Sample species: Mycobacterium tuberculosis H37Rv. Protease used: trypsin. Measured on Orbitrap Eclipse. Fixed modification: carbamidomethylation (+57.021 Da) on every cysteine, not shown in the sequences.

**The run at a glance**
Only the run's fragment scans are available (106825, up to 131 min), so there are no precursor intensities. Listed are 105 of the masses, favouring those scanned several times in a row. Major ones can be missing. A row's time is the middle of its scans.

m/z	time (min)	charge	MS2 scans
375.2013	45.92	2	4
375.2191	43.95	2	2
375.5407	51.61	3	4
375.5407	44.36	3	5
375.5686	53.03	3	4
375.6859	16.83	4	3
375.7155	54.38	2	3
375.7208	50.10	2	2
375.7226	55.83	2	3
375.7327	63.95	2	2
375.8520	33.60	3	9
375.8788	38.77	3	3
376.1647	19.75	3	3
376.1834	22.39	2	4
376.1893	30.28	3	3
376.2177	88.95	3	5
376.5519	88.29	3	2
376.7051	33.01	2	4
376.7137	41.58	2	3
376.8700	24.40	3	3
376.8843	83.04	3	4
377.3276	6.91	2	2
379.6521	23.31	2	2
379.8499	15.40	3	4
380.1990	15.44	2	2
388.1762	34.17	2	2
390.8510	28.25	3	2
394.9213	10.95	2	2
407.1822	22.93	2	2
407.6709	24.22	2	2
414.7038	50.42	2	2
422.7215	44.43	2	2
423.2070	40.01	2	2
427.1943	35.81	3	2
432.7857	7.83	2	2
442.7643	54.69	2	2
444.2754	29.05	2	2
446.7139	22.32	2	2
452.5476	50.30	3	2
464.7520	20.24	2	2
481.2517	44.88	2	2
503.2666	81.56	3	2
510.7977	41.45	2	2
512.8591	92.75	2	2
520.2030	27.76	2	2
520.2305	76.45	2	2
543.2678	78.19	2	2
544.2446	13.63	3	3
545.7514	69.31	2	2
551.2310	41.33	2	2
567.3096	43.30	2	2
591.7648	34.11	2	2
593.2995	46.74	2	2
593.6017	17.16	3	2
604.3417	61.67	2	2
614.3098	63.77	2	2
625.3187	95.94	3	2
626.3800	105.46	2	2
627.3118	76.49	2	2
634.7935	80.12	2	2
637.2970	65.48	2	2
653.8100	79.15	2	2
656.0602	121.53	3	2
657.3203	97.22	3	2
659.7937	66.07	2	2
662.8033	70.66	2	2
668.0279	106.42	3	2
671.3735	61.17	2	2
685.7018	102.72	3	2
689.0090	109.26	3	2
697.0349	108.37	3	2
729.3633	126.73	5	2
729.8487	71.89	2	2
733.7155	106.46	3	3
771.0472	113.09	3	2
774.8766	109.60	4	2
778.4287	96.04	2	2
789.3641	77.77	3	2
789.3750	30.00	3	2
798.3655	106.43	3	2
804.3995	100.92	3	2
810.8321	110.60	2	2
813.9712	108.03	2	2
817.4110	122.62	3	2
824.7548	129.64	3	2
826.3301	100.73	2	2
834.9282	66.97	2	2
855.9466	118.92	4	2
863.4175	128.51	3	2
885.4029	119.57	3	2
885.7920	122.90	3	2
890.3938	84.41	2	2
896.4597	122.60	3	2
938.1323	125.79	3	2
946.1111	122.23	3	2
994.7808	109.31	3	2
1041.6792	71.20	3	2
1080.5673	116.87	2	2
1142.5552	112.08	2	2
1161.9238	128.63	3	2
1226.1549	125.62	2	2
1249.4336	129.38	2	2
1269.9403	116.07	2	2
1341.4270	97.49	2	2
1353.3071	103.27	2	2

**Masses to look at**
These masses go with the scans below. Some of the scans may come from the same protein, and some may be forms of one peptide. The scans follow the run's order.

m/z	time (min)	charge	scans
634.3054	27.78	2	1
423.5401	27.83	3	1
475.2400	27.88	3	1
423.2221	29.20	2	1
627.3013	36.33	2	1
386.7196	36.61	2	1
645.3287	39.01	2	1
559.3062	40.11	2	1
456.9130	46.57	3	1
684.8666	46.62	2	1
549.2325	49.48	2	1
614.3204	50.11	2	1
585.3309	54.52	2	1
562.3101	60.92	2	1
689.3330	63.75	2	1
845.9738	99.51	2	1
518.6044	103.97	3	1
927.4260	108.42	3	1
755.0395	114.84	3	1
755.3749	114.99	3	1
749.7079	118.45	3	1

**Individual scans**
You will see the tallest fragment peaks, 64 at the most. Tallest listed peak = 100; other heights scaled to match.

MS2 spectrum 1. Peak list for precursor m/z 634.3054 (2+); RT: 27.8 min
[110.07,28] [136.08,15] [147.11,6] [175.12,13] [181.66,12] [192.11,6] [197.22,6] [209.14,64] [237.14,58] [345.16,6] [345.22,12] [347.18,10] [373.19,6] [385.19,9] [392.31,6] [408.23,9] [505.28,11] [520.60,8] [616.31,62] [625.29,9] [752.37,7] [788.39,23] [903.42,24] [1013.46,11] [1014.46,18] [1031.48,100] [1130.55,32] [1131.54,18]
Rank 1: HVQDNAEEAVR 0.99
Interpreted peaks: y1 at 175.12; y3 at 345.22; y7 at 788.39; y8 at 903.42; y9 at 1031.48; y10 at 1130.55; b2 at 237.14; y9-H2O at 1013.46; y9-NH3 at 1014.46; b3-H2O at 347.18; a2 at 209.14; p-H2O++ at 625.29; Imm-H at 110.07

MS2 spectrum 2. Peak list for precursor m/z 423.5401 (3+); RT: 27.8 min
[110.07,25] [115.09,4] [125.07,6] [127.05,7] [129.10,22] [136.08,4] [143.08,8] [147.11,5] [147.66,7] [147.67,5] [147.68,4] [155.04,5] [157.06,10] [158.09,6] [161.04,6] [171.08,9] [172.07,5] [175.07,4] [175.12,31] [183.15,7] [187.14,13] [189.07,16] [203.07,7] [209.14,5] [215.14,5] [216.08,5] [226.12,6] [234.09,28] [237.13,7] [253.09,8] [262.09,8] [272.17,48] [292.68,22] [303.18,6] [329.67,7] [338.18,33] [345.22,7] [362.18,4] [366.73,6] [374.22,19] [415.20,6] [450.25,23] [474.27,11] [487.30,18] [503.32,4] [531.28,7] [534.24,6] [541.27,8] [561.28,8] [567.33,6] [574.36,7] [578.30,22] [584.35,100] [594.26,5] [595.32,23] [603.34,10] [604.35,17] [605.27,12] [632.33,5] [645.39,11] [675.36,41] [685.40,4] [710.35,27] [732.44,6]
Rank 1: HVQDNAEEAVR at M+1 0.70
Interpreted peaks: y1 at 175.12; y3 at 345.22; y4 at 474.27; b2 at 237.13; b5 at 594.26; y1-NH3 at 158.09; a2 at 209.14; Imm-H at 110.07

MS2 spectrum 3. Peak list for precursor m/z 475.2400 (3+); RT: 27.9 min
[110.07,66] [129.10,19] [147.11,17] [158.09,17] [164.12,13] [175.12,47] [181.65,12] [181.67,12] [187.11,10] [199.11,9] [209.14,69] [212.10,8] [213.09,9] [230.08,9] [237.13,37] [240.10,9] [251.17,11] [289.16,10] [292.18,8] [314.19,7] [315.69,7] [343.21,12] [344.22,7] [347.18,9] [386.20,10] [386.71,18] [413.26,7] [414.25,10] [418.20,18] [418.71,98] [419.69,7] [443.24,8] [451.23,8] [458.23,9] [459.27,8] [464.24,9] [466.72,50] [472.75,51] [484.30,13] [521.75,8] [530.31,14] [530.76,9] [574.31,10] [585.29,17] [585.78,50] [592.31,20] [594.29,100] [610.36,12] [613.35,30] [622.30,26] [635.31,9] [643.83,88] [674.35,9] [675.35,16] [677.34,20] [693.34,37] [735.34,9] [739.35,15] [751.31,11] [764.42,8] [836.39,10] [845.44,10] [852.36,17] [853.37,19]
Rank 1: HVQDNAEEAVRR 0.99
Interpreted peaks: y1 at 175.12; y4++ at 251.17; y5++ at 315.69; y8++ at 472.75; y10++ at 594.29; y11++ at 643.83; b2 at 237.13; y1-NH3 at 158.09; y2-NH3 at 314.19; y3-NH3 at 413.26; y4-NH3 at 484.30; y5-NH3 at 613.35; y8-NH3++ at 464.24; y9-NH3++ at 521.75; y10-H2O++ at 585.29; y10-NH3++ at 585.78; b3-H2O at 347.18; a2 at 209.14; internal DN at 230.08; Imm-H at 110.07

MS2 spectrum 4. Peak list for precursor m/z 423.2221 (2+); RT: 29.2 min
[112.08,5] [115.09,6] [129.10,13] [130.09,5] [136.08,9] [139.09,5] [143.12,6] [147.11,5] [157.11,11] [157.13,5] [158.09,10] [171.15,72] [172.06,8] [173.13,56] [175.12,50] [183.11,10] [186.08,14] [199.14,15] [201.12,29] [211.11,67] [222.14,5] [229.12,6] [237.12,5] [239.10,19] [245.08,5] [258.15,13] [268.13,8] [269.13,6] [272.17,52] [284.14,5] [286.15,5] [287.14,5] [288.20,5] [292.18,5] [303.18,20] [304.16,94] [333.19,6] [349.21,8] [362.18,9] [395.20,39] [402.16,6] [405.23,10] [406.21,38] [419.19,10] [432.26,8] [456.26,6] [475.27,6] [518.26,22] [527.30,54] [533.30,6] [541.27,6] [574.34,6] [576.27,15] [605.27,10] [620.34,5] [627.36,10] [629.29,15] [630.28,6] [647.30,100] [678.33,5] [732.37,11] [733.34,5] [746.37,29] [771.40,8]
Rank 1: VVEVDER 0.99
Interpreted peaks: y1 at 175.12; y2 at 304.16; y3 at 419.19; y4 at 518.26; y5 at 647.30; y6 at 746.37; b2 at 199.14; y1-H2O at 157.11; y1-NH3 at 158.09; y2-H2O at 286.15; y2-NH3 at 287.14; y3-NH3 at 402.16; y5-H2O at 629.29; a2 at 171.15

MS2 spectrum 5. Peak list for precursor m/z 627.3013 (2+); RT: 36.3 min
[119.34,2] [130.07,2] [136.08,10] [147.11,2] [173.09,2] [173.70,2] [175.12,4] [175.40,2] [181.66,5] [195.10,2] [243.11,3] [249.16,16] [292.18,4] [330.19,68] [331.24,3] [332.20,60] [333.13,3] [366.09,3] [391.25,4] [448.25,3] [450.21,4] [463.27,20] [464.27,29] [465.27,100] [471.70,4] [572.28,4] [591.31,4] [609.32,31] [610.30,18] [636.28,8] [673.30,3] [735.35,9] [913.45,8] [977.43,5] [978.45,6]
Rank 1: YINQVADQM[Oxidation]R 0.90
Interpreted peaks: y1 at 175.12; y3 at 450.21; y5 at 636.28; y6 at 735.35; y8 at 977.43; y5-CH4SO at 572.28; y8-CH4SO at 913.45; a2 at 249.16; Imm-Y at 136.08; y8 13C at 978.45

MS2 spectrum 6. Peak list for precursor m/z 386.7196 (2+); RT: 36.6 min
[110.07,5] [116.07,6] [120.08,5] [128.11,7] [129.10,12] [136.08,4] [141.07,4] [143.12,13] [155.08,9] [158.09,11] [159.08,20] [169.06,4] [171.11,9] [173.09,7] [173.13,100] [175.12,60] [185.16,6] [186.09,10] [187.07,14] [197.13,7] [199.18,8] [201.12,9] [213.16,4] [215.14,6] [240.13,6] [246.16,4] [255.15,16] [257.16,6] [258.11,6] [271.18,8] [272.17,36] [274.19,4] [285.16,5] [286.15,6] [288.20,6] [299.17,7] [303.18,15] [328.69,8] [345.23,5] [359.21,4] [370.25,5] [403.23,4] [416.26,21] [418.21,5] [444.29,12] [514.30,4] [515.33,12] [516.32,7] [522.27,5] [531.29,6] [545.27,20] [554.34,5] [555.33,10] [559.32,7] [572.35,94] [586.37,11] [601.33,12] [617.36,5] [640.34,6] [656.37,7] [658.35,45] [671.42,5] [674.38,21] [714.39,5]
Rank 1: DAAVAGIR 0.99
Interpreted peaks: y1 at 175.12; y2 at 288.20; y3 at 345.23; y4 at 416.26; y5 at 515.33; y6 at 586.37; b2 at 187.07; b3 at 258.11; y1-NH3 at 158.09; y2-NH3 at 271.18; b2-H2O at 169.06; a2 at 159.08; internal AVAG at 299.17

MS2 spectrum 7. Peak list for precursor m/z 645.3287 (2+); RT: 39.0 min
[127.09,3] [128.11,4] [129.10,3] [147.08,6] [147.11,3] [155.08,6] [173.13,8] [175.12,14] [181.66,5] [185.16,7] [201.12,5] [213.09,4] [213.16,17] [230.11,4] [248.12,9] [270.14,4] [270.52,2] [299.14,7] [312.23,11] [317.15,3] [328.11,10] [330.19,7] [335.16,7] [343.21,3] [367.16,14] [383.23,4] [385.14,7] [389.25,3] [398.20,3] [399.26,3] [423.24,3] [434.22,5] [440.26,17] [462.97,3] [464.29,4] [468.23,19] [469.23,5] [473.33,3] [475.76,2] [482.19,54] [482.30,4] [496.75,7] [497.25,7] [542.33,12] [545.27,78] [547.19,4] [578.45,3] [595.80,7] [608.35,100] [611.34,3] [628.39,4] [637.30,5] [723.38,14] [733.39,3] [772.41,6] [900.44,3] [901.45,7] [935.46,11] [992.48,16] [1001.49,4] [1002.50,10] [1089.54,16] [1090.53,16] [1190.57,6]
Rank 1: VTPGPDDPAPPAR 0.99
Interpreted peaks: y1 at 175.12; y3 at 343.21; y4 at 440.26; y6 at 608.35; y7 at 723.38; y9 at 935.46; y9++ at 468.23; y10 at 992.48; y10++ at 496.75; y11 at 1089.54; y11++ at 545.27; y12++ at 595.80; b2 at 201.12; y4-NH3 at 423.24; a2 at 173.13; internal PG-CO at 127.09; internal PG at 155.08; internal PD at 213.09; internal PDD at 328.11; internal PGPD at 367.16; internal GPDD at 385.14; internal PGPDD at 482.19; y10++ 13C at 497.25; y11 13C at 1090.53

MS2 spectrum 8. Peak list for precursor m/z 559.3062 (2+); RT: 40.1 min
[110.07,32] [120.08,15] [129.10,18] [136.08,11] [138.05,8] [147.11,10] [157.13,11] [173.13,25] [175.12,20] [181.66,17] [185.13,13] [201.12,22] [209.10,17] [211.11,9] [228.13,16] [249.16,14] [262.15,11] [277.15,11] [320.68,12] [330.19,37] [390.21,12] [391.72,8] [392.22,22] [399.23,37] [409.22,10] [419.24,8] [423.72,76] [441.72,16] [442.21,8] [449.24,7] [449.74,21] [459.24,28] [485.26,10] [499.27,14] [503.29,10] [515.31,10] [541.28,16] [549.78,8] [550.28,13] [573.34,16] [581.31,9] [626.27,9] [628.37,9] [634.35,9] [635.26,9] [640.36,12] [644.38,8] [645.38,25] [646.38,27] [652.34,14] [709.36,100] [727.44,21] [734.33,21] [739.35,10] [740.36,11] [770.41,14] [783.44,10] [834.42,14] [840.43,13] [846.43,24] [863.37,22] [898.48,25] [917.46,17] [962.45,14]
Rank 1: IAVANM[Oxidation]ANAVK 0.90
Interpreted peaks: y1 at 147.11; y8 at 834.42; b2 at 185.13; y1-H2O at 129.10; a2 at 157.13

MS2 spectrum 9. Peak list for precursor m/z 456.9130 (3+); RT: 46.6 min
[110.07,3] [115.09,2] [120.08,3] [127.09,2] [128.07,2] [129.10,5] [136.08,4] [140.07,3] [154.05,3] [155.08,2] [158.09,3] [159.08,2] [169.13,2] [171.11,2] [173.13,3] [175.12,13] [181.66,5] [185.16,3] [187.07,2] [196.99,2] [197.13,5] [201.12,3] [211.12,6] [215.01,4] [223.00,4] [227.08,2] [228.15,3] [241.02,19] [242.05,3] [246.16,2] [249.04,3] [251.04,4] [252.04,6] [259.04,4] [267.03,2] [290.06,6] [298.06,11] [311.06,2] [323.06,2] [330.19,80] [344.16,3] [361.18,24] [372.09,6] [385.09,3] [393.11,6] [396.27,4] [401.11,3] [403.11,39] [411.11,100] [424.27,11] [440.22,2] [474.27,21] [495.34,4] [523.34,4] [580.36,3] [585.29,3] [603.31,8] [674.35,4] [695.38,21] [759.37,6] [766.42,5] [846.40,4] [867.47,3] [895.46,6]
Rank 1: ARPVVGDAELGER 0.99
Interpreted peaks: y1 at 175.12; y3 at 361.18; y4 at 474.27; y5 at 603.31; y6 at 674.35; y8 at 846.40; b2 at 228.15; b4 at 424.27; b5 at 523.34; b6 at 580.36; b7 at 695.38; b8 at 766.42; b9 at 895.46; y1-NH3 at 158.09; y3-NH3 at 344.16; b2-NH3 at 211.12; a4 at 396.27; a5 at 495.34; a9 at 867.47

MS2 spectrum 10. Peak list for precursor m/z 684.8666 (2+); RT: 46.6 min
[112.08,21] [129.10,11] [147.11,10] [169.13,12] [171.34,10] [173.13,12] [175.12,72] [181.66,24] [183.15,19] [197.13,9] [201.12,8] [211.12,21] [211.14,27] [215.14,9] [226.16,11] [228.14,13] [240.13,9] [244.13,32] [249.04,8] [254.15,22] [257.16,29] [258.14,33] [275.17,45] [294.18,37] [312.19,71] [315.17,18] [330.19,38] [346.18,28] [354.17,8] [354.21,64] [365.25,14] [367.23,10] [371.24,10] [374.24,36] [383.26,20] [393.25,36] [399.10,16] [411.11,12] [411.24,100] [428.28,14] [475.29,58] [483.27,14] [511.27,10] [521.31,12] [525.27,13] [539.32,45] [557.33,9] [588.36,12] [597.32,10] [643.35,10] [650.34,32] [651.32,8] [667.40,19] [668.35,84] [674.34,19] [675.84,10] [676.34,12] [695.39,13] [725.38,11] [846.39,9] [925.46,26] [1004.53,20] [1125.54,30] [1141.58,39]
Same neutral mass as scan 9, at another charge and at about the same time. Shared peaks include scan 9's b2, b7, y1, y6 and y8.
Rank 1: ARPVVGDAELGER 0.90
Interpreted peaks: y1 at 175.12; y6 at 674.34; y8 at 846.39; y11 at 1141.58; b2 at 228.14; b7 at 695.39; b2-NH3 at 211.12; p-NH3++ at 676.34

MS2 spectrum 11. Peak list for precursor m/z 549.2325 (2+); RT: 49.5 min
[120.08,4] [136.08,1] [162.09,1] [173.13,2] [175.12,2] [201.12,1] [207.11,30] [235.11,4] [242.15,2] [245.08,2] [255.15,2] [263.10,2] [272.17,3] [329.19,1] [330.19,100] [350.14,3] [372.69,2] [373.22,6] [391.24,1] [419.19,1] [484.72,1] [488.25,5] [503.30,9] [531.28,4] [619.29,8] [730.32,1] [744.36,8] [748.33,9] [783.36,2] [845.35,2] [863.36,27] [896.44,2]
Rank 1: SFDEMDTPR 0.99
Interpreted peaks: y1 at 175.12; y2 at 272.17; y3 at 373.22; y4 at 488.25; y5 at 619.29; y6 at 748.33; y7 at 863.36; b2 at 235.11; b3 at 350.14; y2-NH3 at 255.15; y6-H2O at 730.32; y7-H2O at 845.35; a2 at 207.11; internal DE at 245.08; internal FD at 263.10; Imm-F at 120.08

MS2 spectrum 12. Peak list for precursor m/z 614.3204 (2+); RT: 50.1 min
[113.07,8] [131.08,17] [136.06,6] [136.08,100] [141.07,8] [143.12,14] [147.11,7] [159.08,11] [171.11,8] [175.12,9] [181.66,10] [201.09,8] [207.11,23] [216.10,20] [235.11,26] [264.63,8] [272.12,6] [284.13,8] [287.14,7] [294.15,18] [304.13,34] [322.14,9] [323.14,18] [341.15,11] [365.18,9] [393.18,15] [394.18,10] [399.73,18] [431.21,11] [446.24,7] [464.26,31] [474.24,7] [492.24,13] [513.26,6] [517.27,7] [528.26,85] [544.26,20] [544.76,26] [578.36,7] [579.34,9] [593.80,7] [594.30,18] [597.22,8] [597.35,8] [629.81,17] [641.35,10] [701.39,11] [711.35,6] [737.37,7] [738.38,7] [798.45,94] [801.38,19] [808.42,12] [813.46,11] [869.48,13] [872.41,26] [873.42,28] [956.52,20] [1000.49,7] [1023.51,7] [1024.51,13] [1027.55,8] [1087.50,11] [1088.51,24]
Rank 1: EAASAPALAEAAR 0.99
Interpreted peaks: y1 at 175.12; y4 at 446.24; y5 at 517.27; y7 at 701.39; y8 at 798.45; y8++ at 399.73; y9 at 869.48; y10 at 956.52; y11 at 1027.55; b2 at 201.09; b3 at 272.12; b4-H2O at 341.15

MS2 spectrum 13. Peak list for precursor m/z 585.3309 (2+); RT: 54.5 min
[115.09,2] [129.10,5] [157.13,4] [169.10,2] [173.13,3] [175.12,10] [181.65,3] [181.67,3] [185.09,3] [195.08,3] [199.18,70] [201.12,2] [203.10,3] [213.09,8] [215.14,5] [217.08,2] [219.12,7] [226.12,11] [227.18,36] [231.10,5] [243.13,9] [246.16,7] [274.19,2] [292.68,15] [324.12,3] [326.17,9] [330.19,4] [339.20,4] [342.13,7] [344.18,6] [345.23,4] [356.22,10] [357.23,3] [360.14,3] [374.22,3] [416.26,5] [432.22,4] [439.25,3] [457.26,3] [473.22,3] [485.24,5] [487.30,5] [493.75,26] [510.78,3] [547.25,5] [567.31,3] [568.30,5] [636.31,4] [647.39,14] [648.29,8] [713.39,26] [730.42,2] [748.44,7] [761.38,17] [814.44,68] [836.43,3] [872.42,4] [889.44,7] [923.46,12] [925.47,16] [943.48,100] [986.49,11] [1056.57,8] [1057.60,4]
Rank 1: LLETEPAAVAR 0.99
Interpreted peaks: y1 at 175.12; y2 at 246.16; y3 at 345.23; y4 at 416.26; y5 at 487.30; y6++ at 292.68; y7 at 713.39; y8 at 814.44; y9 at 943.48; y10 at 1056.57; b2 at 227.18; b3 at 356.22; b4 at 457.26; y9-H2O at 925.47; b4-H2O at 439.25; b5-H2O at 568.30; a2 at 199.18; internal PA at 169.10; internal ET-CO at 203.10; internal ET-H2O at 213.09; internal LE-CO at 215.14; internal ET at 231.10; internal LE at 243.13; internal LET-H2O at 326.17; internal PAAV at 339.20; internal LET at 344.18

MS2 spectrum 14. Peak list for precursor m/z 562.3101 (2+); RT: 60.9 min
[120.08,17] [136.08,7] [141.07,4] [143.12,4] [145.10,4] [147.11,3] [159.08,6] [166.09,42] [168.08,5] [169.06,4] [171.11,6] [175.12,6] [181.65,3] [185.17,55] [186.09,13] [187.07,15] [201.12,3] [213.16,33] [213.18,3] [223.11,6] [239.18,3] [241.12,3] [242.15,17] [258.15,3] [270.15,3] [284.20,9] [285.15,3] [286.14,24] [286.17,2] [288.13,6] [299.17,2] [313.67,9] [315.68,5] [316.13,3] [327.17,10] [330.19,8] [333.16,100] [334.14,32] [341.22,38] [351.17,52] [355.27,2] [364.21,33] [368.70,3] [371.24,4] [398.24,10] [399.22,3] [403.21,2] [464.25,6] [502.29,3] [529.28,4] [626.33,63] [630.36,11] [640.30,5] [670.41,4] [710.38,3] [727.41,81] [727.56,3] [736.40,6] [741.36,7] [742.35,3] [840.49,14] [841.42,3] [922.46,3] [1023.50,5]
Rank 1: LGLVDPPAGER 0.90
Interpreted peaks: y1 at 175.12; y5 at 529.28; y6 at 626.33; y6++ at 313.67; y7 at 741.36; b2 at 171.11; b3 at 284.20; a2 at 143.12

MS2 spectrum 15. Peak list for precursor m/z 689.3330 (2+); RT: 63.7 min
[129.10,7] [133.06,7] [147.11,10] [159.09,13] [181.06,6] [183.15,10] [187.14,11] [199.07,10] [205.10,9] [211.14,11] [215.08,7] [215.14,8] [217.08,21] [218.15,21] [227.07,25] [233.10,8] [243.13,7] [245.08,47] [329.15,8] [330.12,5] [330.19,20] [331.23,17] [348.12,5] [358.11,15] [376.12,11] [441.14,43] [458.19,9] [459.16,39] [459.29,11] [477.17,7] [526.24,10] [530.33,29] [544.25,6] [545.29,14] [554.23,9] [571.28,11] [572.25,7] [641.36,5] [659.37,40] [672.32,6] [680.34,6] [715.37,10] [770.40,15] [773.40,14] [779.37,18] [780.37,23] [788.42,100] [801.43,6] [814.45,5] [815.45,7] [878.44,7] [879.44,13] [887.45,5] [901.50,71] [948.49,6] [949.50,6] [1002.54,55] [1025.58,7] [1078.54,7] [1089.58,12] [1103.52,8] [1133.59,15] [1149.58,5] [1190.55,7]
Rank 1: EDMTLEEAQIAK 0.99
Interpreted peaks: y1 at 147.11; y2 at 218.15; y3 at 331.23; y4 at 459.29; y5 at 530.33; y6 at 659.37; y6++ at 330.19; y7 at 788.42; y8 at 901.50; y9 at 1002.54; y10 at 1133.59; b2 at 245.08; b3 at 376.12; b4 at 477.17; y1-H2O at 129.10; y6-H2O at 641.36; y7-H2O at 770.40; b2-H2O at 227.07; b3-H2O at 358.11; b4-H2O at 459.16; a2 at 217.08; a3 at 348.12; internal TL-CO at 187.14; internal MT-CO at 205.10; internal MT-H2O at 215.08; internal TL at 215.14; internal MT at 233.10; internal LE at 243.13; internal EAQ at 329.15; internal EEAQ at 458.19

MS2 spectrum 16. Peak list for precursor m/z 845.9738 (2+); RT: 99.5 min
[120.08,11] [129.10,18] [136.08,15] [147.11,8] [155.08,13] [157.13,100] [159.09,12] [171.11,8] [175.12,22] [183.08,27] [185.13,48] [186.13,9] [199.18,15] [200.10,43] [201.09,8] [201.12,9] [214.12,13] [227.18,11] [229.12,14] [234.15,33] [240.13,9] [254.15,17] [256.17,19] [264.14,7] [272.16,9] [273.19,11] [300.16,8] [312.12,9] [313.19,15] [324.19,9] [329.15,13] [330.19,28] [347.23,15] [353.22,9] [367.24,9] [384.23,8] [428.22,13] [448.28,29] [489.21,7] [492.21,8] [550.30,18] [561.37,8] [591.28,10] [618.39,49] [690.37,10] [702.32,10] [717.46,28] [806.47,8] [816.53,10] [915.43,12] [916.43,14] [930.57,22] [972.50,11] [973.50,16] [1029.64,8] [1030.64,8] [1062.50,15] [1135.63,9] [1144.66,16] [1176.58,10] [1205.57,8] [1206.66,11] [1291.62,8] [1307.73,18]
Rank 1: AIAQYDVNVVGLTLSK 0.99
Interpreted peaks: y1 at 147.11; y2 at 234.15; y3 at 347.23; y4 at 448.28; y5 at 561.37; y6 at 618.39; y7 at 717.46; y8 at 816.53; y9 at 930.57; y10 at 1029.64; y11 at 1144.66; y12 at 1307.73; b2 at 185.13; b3 at 256.17; b4 at 384.23; y1-H2O at 129.10; a2 at 157.13; internal GL at 171.11; internal VN-CO at 186.13; internal AQ at 200.10; internal LS at 201.12; internal VN at 214.12; internal GLT-H2O at 254.15; internal GLT at 272.16; internal IAQ at 313.19; internal DVN at 329.15; internal DVNV at 428.22; internal YDVN at 492.21; Imm-Y at 136.08; y10 13C at 1030.64

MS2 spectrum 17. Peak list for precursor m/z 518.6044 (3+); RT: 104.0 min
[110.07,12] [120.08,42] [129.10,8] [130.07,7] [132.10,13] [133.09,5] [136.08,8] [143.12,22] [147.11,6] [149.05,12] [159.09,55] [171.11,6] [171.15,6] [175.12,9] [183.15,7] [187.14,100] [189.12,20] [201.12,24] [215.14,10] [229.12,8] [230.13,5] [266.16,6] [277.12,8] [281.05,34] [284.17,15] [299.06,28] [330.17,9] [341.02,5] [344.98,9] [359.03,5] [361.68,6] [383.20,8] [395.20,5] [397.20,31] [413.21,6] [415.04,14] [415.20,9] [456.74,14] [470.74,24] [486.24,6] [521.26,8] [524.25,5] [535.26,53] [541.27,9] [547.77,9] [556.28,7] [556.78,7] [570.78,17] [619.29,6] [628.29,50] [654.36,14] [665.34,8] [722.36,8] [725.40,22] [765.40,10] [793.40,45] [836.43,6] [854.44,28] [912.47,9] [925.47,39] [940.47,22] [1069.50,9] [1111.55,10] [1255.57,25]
Rank 1: TLDLWAEALQEHK 0.99
Interpreted peaks: y1 at 147.11; y2 at 284.17; y3 at 413.21; y4 at 541.27; y5 at 654.36; y6 at 725.40; y7 at 854.44; y8 at 925.47; y9 at 1111.55; y9++ at 556.28; b2 at 215.14; b3 at 330.17; y1-H2O at 129.10; y2-H2O at 266.16; y3-H2O at 395.20; y4-NH3 at 524.25; y7-H2O at 836.43; y9-NH3++ at 547.77; a2 at 187.14; internal DLW at 415.20; internal DLWA at 486.24; Imm-H at 110.07; Imm-W at 159.09; y9++ 13C at 556.78
Looks chimeric with: HRLEEGAFEADLGL, charge 3, m/z 519.60; its peaks: y1 at 132.10; y2 at 189.12; b5 at 665.34; b6 at 722.36; b7 at 793.40; b8 at 940.47; b9 at 1069.50; b11 at 1255.57

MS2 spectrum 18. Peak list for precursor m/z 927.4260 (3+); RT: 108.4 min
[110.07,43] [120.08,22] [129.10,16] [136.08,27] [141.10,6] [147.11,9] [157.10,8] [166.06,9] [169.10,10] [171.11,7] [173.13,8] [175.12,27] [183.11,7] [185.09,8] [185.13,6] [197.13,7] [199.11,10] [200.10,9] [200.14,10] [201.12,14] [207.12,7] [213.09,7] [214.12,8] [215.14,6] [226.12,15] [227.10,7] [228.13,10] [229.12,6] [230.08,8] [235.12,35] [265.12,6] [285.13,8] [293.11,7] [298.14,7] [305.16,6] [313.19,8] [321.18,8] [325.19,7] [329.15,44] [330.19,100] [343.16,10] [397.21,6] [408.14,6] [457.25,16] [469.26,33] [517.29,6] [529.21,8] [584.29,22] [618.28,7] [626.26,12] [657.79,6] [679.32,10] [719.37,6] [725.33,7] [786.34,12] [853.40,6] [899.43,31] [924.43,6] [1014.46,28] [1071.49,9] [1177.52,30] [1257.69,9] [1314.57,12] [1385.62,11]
Rank 1: VNDLTPHFEDVQAHYDLSDDFFR 0.99
Interpreted peaks: y1 at 175.12; y3 at 469.26; y4 at 584.29; y6 at 786.34; y7 at 899.43; y8 at 1014.46; y9 at 1177.52; y10 at 1314.57; y10++ at 657.79; y11 at 1385.62; b2 at 214.12; b3 at 329.15; y2-NH3 at 305.16; b13-NH3++ at 725.33; internal TP-CO at 171.11; internal LS-CO at 173.13; internal LS-H2O at 183.11; internal LT-H2O at 197.13; internal TP at 199.11; internal QA at 200.10; internal VQ-CO at 200.14; internal LS at 201.12; internal PH-CO at 207.12; internal LT at 215.14; internal VQ at 228.13; internal DL at 229.12; internal ND at 230.08; internal PH at 235.12; internal HF at 285.13; internal NDL at 343.16; Imm-H at 110.07; Imm-F at 120.08; Imm-Y at 136.08

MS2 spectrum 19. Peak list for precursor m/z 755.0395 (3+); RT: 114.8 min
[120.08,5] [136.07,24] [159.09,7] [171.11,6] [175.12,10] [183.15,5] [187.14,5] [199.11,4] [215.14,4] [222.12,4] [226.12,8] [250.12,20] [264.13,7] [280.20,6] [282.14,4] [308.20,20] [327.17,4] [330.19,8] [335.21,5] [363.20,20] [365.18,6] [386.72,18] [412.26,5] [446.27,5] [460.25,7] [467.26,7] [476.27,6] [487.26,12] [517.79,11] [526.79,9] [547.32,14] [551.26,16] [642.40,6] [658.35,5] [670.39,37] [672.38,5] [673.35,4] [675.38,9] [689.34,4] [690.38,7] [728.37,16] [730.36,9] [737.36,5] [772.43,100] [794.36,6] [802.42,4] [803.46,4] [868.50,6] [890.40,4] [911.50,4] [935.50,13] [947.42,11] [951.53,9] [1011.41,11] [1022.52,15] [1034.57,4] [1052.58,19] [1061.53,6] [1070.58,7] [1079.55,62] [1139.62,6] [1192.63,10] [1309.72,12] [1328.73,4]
Rank 1: LGLQPGMTLLDIGCGWGATM[Oxidation]R 0.90
Interpreted peaks: y1 at 175.12; y5 at 551.26; y7 at 794.36; y9 at 1011.41; b2 at 171.11; b4 at 412.26; b9 at 911.50; b11 at 1139.62; b13 at 1309.72; y5-CH4SO at 487.26; y7-CH4SO at 730.36; y8-CH4SO at 890.40; y9-CH4SO at 947.42; Imm-W at 159.09

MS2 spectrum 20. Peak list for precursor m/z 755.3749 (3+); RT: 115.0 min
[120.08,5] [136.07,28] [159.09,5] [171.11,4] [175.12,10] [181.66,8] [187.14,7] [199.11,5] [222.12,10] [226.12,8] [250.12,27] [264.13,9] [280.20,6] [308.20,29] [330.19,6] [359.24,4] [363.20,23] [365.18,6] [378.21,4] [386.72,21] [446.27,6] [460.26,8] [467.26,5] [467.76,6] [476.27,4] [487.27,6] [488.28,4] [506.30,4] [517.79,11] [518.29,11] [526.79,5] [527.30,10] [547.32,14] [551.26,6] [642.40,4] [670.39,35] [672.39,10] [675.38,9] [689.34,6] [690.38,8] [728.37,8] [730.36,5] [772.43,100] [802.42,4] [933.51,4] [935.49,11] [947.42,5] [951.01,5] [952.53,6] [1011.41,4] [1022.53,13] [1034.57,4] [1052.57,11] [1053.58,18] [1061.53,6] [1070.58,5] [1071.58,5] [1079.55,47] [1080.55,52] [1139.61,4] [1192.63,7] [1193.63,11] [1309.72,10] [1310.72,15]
Rank 1: LGLQPGMTLLDIGCGWGATM[Oxidation]R at M+1 0.30
Interpreted peaks: y1 at 175.12; y5 at 551.26; y9 at 1011.41; b2 at 171.11; b11 at 1139.61; b13 at 1309.72; y5-CH4SO at 487.27; y7-CH4SO at 730.36; Imm-W at 159.09; b13 13C at 1310.72

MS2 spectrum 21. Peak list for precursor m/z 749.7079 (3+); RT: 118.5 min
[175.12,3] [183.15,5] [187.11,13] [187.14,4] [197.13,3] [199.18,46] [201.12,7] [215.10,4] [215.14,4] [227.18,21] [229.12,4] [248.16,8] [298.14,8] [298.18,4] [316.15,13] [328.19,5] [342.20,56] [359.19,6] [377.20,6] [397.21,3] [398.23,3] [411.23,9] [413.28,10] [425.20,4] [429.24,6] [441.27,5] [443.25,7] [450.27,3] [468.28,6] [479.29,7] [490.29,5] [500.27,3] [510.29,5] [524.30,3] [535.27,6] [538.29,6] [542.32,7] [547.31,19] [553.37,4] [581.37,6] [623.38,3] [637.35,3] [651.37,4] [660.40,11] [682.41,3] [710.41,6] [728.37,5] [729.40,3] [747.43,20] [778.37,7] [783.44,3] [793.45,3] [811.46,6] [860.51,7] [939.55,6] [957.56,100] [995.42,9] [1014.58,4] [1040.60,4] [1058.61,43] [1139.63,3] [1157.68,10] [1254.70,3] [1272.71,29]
Against scan 19, the neutral mass is about 15.99 Da lighter. Recurring here: that scan's y1. Moved by the same mass: that scan's y5 to 535.27, y7 to 778.37, y9 to 995.42.
Rank 1: LGLQPGMTLLDIGCGWGATMR 0.90
Interpreted peaks: y1 at 175.12; y5 at 535.27; y7 at 778.37; y9 at 995.42

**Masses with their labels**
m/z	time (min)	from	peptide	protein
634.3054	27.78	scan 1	HVQDNAEEAVR	oplA
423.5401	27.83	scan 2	HVQDNAEEAVR at M+1 (uncertain)	oplA, if the peptide is right
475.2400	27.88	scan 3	HVQDNAEEAVRR	oplA
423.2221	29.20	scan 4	VVEVDER	oplA
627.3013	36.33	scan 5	YINQVADQM[Oxidation]R	oplA
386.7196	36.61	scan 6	DAAVAGIR	oplA
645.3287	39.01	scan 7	VTPGPDDPAPPAR	Probable conserved proline rich membrane protein (O06213)
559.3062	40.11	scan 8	IAVANM[Oxidation]ANAVK	oplA
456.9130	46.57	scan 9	ARPVVGDAELGER	glnE
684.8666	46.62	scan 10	ARPVVGDAELGER	glnE
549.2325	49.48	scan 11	SFDEMDTPR	mmaA2
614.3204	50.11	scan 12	EAASAPALAEAAR	Probable conserved proline rich membrane protein (O06213)
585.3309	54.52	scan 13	LLETEPAAVAR	glnE
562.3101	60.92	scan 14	LGLVDPPAGER	glnE
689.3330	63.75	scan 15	EDMTLEEAQIAK	mmaA2
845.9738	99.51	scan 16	AIAQYDVNVVGLTLSK	mmaA2
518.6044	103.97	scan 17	TLDLWAEALQEHK	mmaA2
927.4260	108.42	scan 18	VNDLTPHFEDVQAHYDLSDDFFR	mmaA2
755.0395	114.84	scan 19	LGLQPGMTLLDIGCGWGATM[Oxidation]R	mmaA2
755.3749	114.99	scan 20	LGLQPGMTLLDIGCGWGATM[Oxidation]R at M+1 (only a guess)	mmaA2, if the peptide is right
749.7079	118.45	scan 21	LGLQPGMTLLDIGCGWGATMR	mmaA2

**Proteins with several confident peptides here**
- Scans 1, 3, 4, 5, 6 and 8: 6 peptides of Probable 5-oxoprolinase OplA (5-oxo-L-prolinase) (Pyroglutamase) (5-OPASE) (oplA, P95223). These scans cover residues 43-50, 121-127, 219-228, 420-430 and 910-921 of its 1209 residues. Scan 2 may belong here too.
- Scans 7 and 12: 2 peptides of Probable conserved proline rich membrane protein (Rv2164c, O06213). These scans cover residues 176-188 and 251-263 of its 384 residues.
- Scans 9, 10, 13 and 14: 3 peptides of Bifunctional glutamine synthetase adenylyltransferase/adenylyl-removing enzyme (glnE, P9WN27). These scans cover residues 19-29, 301-313 and 624-634 of its 994 residues.
- Scans 11, 15, 16, 17, 18, 19 and 21: 6 peptides of Cyclopropane mycolic acid synthase MmaA2 (mmaA2, Q79FX6). These scans cover residues 2-24, 41-52, 60-80, 82-97, 106-114 and 235-247 of its 287 residues. Scan 20 may belong here too.